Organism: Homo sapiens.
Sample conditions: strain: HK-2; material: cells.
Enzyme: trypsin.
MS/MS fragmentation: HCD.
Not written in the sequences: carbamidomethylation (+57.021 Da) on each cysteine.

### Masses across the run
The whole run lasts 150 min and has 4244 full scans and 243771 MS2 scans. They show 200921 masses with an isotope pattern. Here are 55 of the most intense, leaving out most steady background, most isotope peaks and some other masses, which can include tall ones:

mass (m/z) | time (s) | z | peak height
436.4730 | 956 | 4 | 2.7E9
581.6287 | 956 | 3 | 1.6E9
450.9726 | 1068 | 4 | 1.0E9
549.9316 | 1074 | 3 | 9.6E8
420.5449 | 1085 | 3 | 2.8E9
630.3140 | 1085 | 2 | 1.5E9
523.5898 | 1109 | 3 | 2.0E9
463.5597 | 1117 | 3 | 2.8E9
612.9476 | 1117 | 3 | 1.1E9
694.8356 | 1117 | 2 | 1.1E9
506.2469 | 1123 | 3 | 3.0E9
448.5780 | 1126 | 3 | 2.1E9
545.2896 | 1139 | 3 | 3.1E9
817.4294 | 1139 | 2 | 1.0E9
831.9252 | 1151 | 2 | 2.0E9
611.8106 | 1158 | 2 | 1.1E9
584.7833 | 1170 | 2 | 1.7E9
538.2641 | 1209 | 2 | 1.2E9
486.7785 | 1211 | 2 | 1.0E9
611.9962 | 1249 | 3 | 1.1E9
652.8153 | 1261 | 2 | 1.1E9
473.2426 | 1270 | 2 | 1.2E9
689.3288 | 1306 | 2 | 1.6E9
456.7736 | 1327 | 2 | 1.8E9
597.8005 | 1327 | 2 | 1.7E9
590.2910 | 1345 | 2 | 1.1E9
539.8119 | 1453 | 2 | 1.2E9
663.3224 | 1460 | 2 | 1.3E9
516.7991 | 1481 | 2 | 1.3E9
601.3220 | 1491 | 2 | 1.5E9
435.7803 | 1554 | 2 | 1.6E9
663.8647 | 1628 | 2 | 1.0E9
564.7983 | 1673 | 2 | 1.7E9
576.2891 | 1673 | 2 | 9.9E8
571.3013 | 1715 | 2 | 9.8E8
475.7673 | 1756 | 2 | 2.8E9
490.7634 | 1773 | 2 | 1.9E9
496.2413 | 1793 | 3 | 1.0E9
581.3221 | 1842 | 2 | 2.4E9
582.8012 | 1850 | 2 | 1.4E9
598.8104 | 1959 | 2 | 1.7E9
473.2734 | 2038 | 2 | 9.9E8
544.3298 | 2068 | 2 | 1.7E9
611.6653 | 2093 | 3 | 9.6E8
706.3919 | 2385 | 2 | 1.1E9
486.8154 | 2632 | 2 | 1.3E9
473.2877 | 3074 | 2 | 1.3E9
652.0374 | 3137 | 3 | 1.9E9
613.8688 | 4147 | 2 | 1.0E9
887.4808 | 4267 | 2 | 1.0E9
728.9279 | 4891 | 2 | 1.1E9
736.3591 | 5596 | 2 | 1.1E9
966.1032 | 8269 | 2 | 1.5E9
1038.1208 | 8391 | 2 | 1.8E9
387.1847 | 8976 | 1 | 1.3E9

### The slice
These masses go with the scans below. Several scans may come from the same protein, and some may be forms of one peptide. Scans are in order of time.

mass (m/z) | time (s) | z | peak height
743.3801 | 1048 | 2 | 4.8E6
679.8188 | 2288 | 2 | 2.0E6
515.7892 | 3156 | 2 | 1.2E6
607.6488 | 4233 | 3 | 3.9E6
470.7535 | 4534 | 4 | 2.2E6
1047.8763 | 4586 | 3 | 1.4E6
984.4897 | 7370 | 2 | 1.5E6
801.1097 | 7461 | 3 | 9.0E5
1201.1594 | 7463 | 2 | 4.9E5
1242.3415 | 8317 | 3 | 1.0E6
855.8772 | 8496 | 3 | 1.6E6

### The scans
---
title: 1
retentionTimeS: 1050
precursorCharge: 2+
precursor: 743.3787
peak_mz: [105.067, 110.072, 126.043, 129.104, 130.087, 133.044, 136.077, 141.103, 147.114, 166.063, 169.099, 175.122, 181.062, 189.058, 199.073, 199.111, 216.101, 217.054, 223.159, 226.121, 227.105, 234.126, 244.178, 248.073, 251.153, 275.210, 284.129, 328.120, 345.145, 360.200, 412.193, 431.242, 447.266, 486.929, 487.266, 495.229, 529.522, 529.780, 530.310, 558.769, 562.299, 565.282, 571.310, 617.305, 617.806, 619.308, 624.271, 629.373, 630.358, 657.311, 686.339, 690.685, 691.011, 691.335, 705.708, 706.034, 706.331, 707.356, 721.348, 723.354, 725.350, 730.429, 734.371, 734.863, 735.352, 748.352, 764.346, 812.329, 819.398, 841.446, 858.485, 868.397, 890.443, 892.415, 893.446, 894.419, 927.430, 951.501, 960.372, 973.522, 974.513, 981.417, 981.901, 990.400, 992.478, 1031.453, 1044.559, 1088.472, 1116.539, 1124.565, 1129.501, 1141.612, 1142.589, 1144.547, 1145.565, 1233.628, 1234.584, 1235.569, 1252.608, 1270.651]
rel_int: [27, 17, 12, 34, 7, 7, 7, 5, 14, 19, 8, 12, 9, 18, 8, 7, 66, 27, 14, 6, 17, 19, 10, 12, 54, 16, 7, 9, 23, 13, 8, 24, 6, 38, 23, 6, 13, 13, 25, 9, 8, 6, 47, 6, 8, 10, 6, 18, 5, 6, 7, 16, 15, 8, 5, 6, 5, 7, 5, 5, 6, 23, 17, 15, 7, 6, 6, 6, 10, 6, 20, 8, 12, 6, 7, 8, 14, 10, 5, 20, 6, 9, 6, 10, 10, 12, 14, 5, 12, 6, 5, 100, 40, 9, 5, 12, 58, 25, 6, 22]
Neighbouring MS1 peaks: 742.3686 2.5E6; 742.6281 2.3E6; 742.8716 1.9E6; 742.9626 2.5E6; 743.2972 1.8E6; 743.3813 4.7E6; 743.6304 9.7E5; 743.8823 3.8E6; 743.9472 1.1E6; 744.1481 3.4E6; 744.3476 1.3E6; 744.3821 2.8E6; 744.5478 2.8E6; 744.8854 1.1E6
Rank 1: SQEPADQTVVAGQR (prob. 0.99)
Source protein: Kin of IRRE-like protein 1 (KIRREL1, Q96J84)
Labelled peaks:
  175.122 y1
  199.073 b2-NH3
  216.101 b2
  284.129 PAD internal
  328.120 b3-NH3
  345.145 b3
  360.200 y3
  431.242 y4
  487.266 y9^2
  495.229 b5-H2O
  530.310 y5
  562.299 y11-H2O^2
  571.310 y11^2
  629.373 y6
  730.429 y7
  734.371 prec-H2O^2
  734.863 prec-NH3^2
  858.485 y8
  973.522 y9
  1044.559 y10
  1141.612 y11
  1270.651 y12

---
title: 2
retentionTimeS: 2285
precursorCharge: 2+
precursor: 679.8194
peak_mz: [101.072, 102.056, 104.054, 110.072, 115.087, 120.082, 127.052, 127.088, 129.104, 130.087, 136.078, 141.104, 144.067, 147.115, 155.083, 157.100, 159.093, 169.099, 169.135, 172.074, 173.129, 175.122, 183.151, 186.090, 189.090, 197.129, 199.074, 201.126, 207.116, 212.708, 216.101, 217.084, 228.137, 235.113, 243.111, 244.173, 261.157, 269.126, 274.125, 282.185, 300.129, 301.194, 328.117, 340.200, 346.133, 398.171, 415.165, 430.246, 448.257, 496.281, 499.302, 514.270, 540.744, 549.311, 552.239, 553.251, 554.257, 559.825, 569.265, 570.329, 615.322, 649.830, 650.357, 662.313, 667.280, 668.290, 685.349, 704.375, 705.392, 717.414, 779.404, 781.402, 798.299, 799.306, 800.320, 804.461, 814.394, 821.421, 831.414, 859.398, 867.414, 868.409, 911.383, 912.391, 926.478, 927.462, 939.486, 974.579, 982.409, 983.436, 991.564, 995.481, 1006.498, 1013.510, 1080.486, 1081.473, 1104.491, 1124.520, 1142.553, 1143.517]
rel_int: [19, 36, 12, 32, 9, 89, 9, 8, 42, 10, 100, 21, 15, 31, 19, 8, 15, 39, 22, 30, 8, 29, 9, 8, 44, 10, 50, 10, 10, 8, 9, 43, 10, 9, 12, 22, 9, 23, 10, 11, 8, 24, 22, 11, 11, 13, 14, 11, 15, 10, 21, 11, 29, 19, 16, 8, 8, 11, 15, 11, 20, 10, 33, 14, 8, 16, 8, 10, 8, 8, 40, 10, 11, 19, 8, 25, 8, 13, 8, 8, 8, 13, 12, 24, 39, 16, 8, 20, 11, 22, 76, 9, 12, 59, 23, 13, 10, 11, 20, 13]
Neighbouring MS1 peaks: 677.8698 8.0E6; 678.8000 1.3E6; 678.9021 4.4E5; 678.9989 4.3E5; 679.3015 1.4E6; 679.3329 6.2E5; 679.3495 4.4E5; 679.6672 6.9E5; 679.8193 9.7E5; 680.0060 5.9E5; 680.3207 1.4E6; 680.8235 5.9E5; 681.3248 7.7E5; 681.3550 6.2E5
Rank 1: DTESFETTFGPK (prob. 0.99)
Source protein: Nucleolar GTP-binding protein 2 (GNL2, Q13823)
Labelled peaks:
  102.056 imm. E
  120.082 imm. F
  129.104 y1-H2O
  130.087 y1-NH3
  147.115 y1
  189.090 a2
  199.074 b2-H2O
  217.084 b2
  244.173 y2
  301.194 y3
  328.117 b3-H2O
  346.133 b3
  448.257 y4
  549.311 y5
  650.357 y6
  779.404 y7
  911.383 b8
  926.478 y8
  1013.510 y9
  1142.553 y10

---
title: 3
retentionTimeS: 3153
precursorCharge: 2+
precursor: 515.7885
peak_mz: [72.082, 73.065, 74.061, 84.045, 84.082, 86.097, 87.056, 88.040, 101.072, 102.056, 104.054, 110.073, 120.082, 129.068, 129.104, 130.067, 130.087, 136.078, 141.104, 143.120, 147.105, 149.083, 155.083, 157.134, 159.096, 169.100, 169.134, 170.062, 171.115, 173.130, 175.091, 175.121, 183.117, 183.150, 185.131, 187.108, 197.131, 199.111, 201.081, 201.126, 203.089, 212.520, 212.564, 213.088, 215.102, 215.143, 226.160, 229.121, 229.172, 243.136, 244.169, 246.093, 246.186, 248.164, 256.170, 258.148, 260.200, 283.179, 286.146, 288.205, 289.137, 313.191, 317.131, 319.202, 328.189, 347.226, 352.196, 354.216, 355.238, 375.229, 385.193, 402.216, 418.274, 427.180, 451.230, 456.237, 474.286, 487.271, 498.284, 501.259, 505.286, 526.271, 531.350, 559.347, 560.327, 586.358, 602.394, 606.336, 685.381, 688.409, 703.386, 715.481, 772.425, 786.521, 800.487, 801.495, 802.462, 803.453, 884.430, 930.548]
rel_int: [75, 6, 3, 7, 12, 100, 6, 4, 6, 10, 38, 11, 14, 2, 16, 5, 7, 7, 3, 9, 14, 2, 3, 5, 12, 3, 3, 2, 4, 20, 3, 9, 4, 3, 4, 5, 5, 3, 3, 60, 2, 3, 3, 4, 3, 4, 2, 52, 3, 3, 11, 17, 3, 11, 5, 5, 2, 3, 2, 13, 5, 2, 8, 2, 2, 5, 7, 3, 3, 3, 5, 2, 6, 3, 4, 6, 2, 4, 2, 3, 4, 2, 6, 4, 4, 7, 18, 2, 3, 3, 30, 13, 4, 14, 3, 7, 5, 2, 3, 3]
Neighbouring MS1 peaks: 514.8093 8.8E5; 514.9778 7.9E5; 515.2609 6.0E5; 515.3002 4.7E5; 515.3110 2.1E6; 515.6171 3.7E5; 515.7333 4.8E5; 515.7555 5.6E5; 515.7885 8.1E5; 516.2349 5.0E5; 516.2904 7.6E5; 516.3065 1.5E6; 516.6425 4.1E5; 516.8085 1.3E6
Rank 1: DLVPTWATK (prob. 0.99)
Source protein: Nucleolar GTP-binding protein 2 (GNL2, Q13823)
Labelled peaks:
  72.082 imm. V
  74.061 imm. T
  84.082 imm. K-NH3
  86.097 imm. L/I
  88.040 a1
  129.104 y1-H2O
  130.087 y1-NH3
  159.096 imm. W
  169.134 VP-CO internal
  171.115 PT-CO internal
  197.131 VP internal
  199.111 PT internal
  201.126 a2
  229.121 b2
  248.164 y2
  319.202 y3
  328.189 b3
  352.196 y6^2
  385.193 PTW internal
  487.271 y4-H2O
  505.286 y4
  606.336 y5
  685.381 y6-H2O
  703.386 y6
  802.462 y7

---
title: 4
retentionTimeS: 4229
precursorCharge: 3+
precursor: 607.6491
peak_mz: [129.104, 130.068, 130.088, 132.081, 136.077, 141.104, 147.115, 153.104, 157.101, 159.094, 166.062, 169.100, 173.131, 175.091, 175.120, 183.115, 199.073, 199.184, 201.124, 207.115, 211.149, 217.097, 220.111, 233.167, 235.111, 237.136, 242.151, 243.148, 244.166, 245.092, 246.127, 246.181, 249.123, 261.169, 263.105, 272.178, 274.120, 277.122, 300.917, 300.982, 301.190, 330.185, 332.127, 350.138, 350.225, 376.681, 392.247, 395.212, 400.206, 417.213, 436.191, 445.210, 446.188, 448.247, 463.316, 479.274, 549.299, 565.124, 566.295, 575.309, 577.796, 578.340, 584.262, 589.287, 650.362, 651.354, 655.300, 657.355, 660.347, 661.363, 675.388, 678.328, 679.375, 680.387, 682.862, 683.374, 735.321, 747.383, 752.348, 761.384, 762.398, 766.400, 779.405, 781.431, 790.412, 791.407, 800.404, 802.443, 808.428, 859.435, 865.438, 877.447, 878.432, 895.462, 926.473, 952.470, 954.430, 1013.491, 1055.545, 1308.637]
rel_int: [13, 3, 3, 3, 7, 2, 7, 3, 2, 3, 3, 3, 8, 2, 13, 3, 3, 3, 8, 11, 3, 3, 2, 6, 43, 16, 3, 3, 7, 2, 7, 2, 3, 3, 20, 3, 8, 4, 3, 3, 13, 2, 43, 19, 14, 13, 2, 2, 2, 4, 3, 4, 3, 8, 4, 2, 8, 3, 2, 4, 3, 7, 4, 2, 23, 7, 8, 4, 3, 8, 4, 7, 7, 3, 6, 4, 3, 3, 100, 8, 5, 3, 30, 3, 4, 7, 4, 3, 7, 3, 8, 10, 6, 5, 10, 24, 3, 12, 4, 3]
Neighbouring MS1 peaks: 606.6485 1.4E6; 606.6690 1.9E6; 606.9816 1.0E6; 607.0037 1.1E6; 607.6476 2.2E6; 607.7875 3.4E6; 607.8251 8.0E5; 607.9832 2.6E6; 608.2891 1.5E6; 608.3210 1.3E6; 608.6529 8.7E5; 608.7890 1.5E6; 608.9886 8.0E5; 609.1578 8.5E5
Compared with scan 2, the neutral mass is about 462.30 Da heavier. The peaks in common include scan 2's y2, y3, y4, y5, y6, y7, y8 and y9. Moved by the same mass: scan 2's b2 to 679.375 (b6 here), b3 to 808.428 (b7 here).
Rank 1: VHILDTESFETTFGPK (prob. 0.99)
Source protein: Nucleolar GTP-binding protein 2 (GNL2, Q13823)
Labelled peaks:
  129.104 y1-H2O
  130.088 y1-NH3
  147.115 y1
  237.136 b2
  244.166 y2
  301.190 y3
  350.225 b3
  448.247 y4
  463.316 b4
  549.299 y5
  578.340 b5
  650.362 y6
  661.363 b6-H2O
  678.328 b12-H2O^2
  679.375 b6
  761.384 y7-H2O
  779.405 y7
  790.412 b7-H2O
  808.428 b7
  877.447 b8-H2O
  895.462 b8
  926.473 y8
  1013.491 y9

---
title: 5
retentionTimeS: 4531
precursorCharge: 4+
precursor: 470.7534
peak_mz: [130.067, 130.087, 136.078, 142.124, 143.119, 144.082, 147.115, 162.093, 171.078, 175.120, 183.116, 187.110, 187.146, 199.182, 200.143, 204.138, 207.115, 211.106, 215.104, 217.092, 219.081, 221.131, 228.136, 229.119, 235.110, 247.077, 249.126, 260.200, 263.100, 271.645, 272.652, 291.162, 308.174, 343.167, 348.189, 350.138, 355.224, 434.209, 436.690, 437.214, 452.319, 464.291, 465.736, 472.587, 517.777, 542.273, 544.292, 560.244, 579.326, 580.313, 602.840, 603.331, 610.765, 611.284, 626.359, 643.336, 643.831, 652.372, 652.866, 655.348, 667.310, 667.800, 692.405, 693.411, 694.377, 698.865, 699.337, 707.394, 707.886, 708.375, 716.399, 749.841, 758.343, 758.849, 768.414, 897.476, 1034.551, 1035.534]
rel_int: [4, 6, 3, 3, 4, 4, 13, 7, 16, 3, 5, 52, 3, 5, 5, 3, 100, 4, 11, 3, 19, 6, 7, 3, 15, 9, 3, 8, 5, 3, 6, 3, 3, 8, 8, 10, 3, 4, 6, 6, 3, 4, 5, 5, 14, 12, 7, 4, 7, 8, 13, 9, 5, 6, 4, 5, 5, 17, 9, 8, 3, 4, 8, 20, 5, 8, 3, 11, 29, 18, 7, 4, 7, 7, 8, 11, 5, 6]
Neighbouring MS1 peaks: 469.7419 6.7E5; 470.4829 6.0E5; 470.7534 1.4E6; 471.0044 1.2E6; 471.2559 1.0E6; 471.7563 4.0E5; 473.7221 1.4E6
Rank 1: SFDVQVGLHELLGHGSGK (prob. 0.99)
Source protein: Dipeptidyl peptidase 3 (DPP3, Q9NY33)
Labelled peaks:
  130.087 y1-NH3
  147.115 y1
  187.110 y2-NH3
  200.143 VQ-CO internal
  204.138 y2
  207.115 a2
  215.104 DV internal
  228.136 VQ internal
  235.110 b2
  271.645 y6^2
  291.162 y3
  308.174 GLH internal
  343.167 DVQ internal
  348.189 y4
  350.138 b3
  517.777 y10^2
  542.273 y6
  560.244 b5-NH3
  602.840 y12^2
  652.372 y13^2
  655.348 y7
  707.394 y14-H2O^2
  707.886 y14-NH3^2
  716.399 y14^2
  897.476 y9
  1034.551 y10

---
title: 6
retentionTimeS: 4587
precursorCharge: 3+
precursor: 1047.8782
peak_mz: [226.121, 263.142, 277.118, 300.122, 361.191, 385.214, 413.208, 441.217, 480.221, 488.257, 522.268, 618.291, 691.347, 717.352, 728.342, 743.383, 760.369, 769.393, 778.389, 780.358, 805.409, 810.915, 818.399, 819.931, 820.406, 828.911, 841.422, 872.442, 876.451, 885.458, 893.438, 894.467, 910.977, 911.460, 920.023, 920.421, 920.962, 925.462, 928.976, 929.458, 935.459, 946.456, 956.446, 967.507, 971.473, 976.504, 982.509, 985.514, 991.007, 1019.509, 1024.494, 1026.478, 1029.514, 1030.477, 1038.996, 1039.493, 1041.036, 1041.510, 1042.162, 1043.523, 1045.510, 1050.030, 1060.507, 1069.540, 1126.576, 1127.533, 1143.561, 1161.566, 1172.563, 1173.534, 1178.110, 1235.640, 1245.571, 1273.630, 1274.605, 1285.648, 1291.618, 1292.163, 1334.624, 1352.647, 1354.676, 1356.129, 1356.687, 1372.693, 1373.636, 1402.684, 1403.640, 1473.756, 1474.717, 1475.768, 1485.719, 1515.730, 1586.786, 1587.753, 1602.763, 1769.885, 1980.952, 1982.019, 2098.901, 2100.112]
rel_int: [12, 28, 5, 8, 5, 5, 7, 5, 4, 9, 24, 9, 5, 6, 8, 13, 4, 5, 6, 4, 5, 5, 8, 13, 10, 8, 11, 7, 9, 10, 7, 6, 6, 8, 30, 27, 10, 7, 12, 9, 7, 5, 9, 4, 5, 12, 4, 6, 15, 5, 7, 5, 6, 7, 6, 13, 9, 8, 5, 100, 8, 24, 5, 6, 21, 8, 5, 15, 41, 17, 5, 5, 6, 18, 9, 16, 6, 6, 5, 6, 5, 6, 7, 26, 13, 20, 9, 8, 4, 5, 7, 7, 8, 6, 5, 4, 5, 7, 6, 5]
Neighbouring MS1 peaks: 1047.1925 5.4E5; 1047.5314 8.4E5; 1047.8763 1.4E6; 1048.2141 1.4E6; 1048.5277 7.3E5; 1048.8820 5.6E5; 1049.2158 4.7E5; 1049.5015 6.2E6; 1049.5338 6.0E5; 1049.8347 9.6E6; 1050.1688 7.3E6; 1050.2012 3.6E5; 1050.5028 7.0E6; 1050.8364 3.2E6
Rank 1: ETSIELDVHHPPTVTLSIEPQTVQEGER (prob. 0.90)
Source protein: Kin of IRRE-like protein 1 (KIRREL1, Q96J84)
Labelled peaks:
  300.122 b3-H2O
  413.208 b4-H2O
  522.268 y9^2
  618.291 y5
  717.352 y6
  743.383 y13^2
  769.393 b14-H2O^2
  778.389 b14^2
  818.399 y7
  828.911 b15^2
  876.451 b16-H2O^2
  885.458 b16^2
  928.976 b17^2
  946.456 y8
  976.504 b18-H2O^2
  982.509 y18-NH3^2
  985.514 b18^2
  991.007 y18^2
  1024.494 b9
  1026.478 y9-NH3
  1041.036 b19-H2O^2
  1043.523 y9
  1050.030 b19^2
  1143.561 b10-H2O
  1161.566 b10
  1172.563 y10
  1285.648 y11
  1354.676 y12-H2O
  1372.693 y12
  1586.786 y14
  1769.885 b16
  2100.112 y19-H2O

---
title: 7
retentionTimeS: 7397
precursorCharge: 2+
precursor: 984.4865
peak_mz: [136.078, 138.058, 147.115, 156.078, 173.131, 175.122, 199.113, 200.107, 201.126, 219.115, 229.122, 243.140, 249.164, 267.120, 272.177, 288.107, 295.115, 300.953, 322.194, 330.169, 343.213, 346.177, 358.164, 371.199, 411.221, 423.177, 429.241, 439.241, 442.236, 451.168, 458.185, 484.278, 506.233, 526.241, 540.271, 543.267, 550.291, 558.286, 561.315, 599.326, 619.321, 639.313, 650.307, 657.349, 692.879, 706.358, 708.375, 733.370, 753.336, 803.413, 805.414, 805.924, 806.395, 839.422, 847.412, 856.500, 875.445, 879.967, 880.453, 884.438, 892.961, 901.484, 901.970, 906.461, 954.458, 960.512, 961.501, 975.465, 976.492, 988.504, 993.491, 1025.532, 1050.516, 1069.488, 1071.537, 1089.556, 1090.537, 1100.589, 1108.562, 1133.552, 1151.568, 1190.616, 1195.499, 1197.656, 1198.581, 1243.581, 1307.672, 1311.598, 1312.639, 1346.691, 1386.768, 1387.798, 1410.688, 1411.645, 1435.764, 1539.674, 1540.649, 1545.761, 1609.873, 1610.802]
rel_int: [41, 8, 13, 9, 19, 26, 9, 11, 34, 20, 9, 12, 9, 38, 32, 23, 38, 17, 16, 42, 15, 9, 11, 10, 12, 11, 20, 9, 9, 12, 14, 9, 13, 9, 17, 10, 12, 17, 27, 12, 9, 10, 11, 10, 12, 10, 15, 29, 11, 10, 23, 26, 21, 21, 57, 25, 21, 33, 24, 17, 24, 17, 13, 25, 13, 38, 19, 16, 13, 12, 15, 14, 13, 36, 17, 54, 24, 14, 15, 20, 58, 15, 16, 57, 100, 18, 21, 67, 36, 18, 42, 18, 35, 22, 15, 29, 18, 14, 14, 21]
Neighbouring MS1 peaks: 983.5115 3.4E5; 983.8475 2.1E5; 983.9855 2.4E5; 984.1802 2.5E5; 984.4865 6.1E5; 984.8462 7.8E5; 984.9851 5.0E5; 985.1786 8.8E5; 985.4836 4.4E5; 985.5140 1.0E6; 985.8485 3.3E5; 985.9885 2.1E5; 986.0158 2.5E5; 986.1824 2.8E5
Rank 1: SLEVEVLEDDMSAVEFR (prob. 0.99)
Source protein: BOS complex subunit NOMO1 (NOMO1, Q15155)
Labelled peaks:
  173.131 a2
  175.122 y1
  201.126 b2
  322.194 y2
  330.169 b3
  411.221 b4-H2O
  429.241 b4
  526.241 y9-H2O^2
  540.271 b5-H2O
  550.291 y4
  558.286 b5
  657.349 b6
  708.375 y6
  839.422 y7
  954.458 y8
  975.465 prec-H2O^2
  1069.488 y9
  1311.598 y11
  1410.688 y12
  1539.674 y13

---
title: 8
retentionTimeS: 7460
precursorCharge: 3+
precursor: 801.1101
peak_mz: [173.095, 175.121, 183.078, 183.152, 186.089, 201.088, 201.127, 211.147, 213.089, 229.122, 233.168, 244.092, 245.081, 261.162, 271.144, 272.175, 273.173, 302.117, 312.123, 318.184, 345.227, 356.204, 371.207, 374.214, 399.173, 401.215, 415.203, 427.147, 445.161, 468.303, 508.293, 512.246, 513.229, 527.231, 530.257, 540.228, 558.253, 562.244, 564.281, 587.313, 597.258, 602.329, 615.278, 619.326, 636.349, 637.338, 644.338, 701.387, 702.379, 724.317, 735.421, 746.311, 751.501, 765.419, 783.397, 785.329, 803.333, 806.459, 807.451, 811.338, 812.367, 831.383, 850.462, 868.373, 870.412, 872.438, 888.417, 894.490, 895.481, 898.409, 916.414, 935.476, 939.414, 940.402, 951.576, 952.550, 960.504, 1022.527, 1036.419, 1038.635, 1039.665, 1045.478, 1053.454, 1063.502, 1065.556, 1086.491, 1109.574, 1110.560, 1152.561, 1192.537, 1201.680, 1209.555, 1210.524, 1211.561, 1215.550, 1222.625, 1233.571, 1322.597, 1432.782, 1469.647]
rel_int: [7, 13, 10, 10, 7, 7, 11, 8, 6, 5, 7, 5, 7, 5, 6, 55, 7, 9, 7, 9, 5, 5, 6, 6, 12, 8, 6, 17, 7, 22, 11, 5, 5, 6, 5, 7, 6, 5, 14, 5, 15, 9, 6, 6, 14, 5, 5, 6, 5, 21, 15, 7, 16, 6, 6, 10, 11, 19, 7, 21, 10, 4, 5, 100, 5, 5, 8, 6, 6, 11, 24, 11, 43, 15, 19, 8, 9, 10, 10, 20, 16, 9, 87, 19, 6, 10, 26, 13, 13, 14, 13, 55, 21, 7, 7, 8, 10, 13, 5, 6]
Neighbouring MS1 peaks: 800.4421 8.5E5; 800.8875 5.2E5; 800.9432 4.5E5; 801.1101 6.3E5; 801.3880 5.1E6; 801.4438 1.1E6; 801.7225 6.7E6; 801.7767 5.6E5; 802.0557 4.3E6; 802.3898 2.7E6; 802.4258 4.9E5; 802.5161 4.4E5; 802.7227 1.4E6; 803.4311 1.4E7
Rank 1: EVPLYVNGPPIISSEAVQYAVR (prob. 0.90)
Source protein: Kin of IRRE-like protein 1 (KIRREL1, Q96J84)
Labelled peaks:
  175.121 y1
  201.127 a2
  229.122 b2
  345.227 y3
  508.293 y4
  602.329 b5
  619.326 y5-NH3
  636.349 y5
  701.387 b6
  735.421 y6
  765.419 y14^2
  806.459 y7
  872.438 b8
  935.476 y8
  1022.527 y9
  1109.574 y10
  1222.625 y11
  1432.782 y13

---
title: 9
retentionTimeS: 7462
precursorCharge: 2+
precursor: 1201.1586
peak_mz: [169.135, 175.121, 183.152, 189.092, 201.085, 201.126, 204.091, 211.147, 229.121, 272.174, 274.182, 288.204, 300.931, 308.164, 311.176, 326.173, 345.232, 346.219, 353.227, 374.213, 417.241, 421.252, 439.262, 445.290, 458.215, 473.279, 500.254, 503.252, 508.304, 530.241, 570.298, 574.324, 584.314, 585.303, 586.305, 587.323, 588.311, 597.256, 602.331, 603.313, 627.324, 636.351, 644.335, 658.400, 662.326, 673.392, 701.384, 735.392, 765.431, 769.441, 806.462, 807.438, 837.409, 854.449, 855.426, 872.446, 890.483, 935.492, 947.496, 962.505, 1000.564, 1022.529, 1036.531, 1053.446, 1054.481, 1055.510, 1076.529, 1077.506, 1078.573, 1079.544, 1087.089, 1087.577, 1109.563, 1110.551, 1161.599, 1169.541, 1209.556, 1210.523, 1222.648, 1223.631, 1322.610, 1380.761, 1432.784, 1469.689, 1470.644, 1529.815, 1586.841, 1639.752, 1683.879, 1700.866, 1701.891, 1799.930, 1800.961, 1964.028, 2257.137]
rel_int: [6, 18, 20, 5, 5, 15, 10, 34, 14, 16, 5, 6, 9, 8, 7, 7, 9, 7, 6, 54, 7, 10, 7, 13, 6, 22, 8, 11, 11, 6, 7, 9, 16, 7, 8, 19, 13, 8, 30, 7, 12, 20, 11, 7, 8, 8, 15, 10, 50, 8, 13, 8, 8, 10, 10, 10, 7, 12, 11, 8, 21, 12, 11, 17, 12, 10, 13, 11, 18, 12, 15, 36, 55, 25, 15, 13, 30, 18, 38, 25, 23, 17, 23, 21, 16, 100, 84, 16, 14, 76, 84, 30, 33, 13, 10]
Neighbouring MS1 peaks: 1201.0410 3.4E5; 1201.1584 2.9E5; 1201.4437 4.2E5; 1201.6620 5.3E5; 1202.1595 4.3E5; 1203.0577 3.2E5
The same neutral mass as scan 8, in a different charge state and at about the same time. Shared peaks include that scan's y5, y7, y8, y9, y10, y11, y13 and y14^2.
Rank 1: EVPLYVNGPPIISSEAVQYAVR (prob. 0.99)
Source protein: Kin of IRRE-like protein 1 (KIRREL1, Q96J84)
Labelled peaks:
  175.121 y1
  201.126 a2
  211.147 PL internal
  229.121 b2
  274.182 y2
  308.164 b3-H2O
  326.173 b3
  421.252 b4-H2O
  439.262 b4
  473.279 VPLY internal
  584.314 b5-H2O
  587.323 PLYVN internal
  603.313 y11-NH3^2
  636.351 y5
  673.392 a6
  701.384 b6
  765.431 y14^2
  806.462 y7
  854.449 b8-H2O
  855.426 b8-NH3
  872.446 b8
  935.492 y8
  1022.529 y9
  1078.573 y20-NH3^2
  1087.089 y20^2
  1109.563 y10
  1222.648 y11
  1432.784 y13
  1529.815 y14
  1586.841 y15
  1683.879 y16-NH3
  1700.866 y16
  1799.930 y17

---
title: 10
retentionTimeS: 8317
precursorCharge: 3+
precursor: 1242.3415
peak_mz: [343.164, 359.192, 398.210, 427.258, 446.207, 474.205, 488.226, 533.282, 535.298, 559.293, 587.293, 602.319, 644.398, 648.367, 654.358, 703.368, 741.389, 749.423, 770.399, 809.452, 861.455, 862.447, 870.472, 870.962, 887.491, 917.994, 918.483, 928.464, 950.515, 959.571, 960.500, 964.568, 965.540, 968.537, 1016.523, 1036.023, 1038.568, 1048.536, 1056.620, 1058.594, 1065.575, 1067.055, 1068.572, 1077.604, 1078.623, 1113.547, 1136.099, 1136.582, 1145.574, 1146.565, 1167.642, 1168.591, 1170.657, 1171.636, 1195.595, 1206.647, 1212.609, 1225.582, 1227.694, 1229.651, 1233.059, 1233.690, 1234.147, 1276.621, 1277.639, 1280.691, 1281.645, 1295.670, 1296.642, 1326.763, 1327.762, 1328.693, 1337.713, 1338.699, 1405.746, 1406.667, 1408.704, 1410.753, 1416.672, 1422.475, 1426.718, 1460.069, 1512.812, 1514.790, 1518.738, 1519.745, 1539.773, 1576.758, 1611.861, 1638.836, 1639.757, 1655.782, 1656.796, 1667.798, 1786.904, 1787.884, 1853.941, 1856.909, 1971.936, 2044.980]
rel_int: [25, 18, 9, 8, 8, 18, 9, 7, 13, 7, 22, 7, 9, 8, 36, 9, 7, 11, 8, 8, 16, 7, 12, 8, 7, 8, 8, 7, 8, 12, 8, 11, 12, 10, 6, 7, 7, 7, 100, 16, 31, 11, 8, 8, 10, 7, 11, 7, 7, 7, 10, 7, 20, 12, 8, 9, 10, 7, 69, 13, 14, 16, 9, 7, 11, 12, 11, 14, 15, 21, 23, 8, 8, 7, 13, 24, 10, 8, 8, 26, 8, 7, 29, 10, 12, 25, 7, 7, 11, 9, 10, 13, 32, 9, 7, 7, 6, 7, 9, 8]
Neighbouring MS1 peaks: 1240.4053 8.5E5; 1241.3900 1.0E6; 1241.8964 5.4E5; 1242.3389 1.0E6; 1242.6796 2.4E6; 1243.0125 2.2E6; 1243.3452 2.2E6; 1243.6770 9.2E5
Rank 1: IVVDPKPTTTDIGSDVTLTCVWVGNPPLTLTWTK (prob. 0.99)
Source protein: Kin of IRRE-like protein 1 (KIRREL1, Q96J84)
Labelled peaks:
  427.258 b4
  535.298 y4
  648.367 y5
  749.423 y6
  770.399 b15^2
  861.455 b17-H2O^2
  870.472 b17^2
  917.994 b18-H2O^2
  918.483 b18-NH3^2
  928.464 y16-NH3^2
  959.571 y8
  1048.536 b20-H2O^2
  1056.620 y9
  1167.642 b11
  1170.657 y10
  1227.694 y11
  1280.691 b12
  1326.763 y12
  1327.762 y12+i
  1328.693 y24-NH3^2
  1337.713 b13
  1512.812 y13
  1539.773 b15
  1611.861 y14
  1638.836 b16

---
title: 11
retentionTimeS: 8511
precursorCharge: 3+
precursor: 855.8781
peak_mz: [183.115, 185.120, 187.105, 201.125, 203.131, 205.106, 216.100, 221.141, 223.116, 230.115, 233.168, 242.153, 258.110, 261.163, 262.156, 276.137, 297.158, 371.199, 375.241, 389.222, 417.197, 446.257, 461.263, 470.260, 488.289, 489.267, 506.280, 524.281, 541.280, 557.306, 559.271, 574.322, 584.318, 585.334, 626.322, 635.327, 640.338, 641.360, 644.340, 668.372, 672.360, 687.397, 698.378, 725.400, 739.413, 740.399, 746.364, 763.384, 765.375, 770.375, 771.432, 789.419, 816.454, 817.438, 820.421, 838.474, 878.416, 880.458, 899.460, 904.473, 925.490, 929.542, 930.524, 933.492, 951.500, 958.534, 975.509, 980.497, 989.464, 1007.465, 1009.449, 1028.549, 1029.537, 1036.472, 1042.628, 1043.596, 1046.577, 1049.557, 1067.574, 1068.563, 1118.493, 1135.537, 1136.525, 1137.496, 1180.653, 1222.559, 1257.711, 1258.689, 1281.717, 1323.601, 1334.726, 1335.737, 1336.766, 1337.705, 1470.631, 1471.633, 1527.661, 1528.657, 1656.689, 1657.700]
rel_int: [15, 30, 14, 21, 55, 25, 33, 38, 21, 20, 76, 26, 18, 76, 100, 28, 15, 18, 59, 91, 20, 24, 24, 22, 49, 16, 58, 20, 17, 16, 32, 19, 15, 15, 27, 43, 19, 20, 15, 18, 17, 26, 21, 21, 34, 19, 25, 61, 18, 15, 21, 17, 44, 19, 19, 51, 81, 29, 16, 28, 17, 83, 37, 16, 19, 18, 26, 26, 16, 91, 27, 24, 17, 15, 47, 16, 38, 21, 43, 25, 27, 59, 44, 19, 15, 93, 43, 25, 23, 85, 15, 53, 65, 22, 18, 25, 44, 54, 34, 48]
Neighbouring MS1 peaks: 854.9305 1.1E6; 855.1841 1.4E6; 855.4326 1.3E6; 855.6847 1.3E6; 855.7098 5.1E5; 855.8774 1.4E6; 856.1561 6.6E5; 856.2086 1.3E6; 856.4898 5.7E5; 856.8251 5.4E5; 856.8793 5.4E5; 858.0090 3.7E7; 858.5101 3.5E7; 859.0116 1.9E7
Rank 1: none found

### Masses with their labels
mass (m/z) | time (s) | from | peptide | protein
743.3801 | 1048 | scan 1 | SQEPADQTVVAGQR | KIRREL1
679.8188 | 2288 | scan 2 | DTESFETTFGPK | GNL2
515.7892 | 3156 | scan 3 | DLVPTWATK | GNL2
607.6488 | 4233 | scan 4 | VHILDTESFETTFGPK | GNL2
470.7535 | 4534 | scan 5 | SFDVQVGLHELLGHGSGK | DPP3
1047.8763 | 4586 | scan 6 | ETSIELDVHHPPTVTLSIEPQTVQEGER | KIRREL1
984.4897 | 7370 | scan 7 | SLEVEVLEDDMSAVEFR | NOMO1
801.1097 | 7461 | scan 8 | EVPLYVNGPPIISSEAVQYAVR | KIRREL1
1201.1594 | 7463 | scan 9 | EVPLYVNGPPIISSEAVQYAVR | KIRREL1
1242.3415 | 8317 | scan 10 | IVVDPKPTTTDIGSDVTLTCVWVGNPPLTLTWTK | KIRREL1
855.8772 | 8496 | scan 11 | not assigned | -

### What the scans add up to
- Scans 1, 6, 8, 9 and 10: 4 peptides of Kin of IRRE-like protein 1 (KIRREL1, Q96J84). These scans cover residues 24-37, 212-239, 310-343 and 384-405 of its 757 residues.
- Scans 2, 3 and 4: 3 peptides of Nucleolar GTP-binding protein 2 (GNL2, Q13823). These scans cover residues 132-147 and 258-266 of its 731 residues.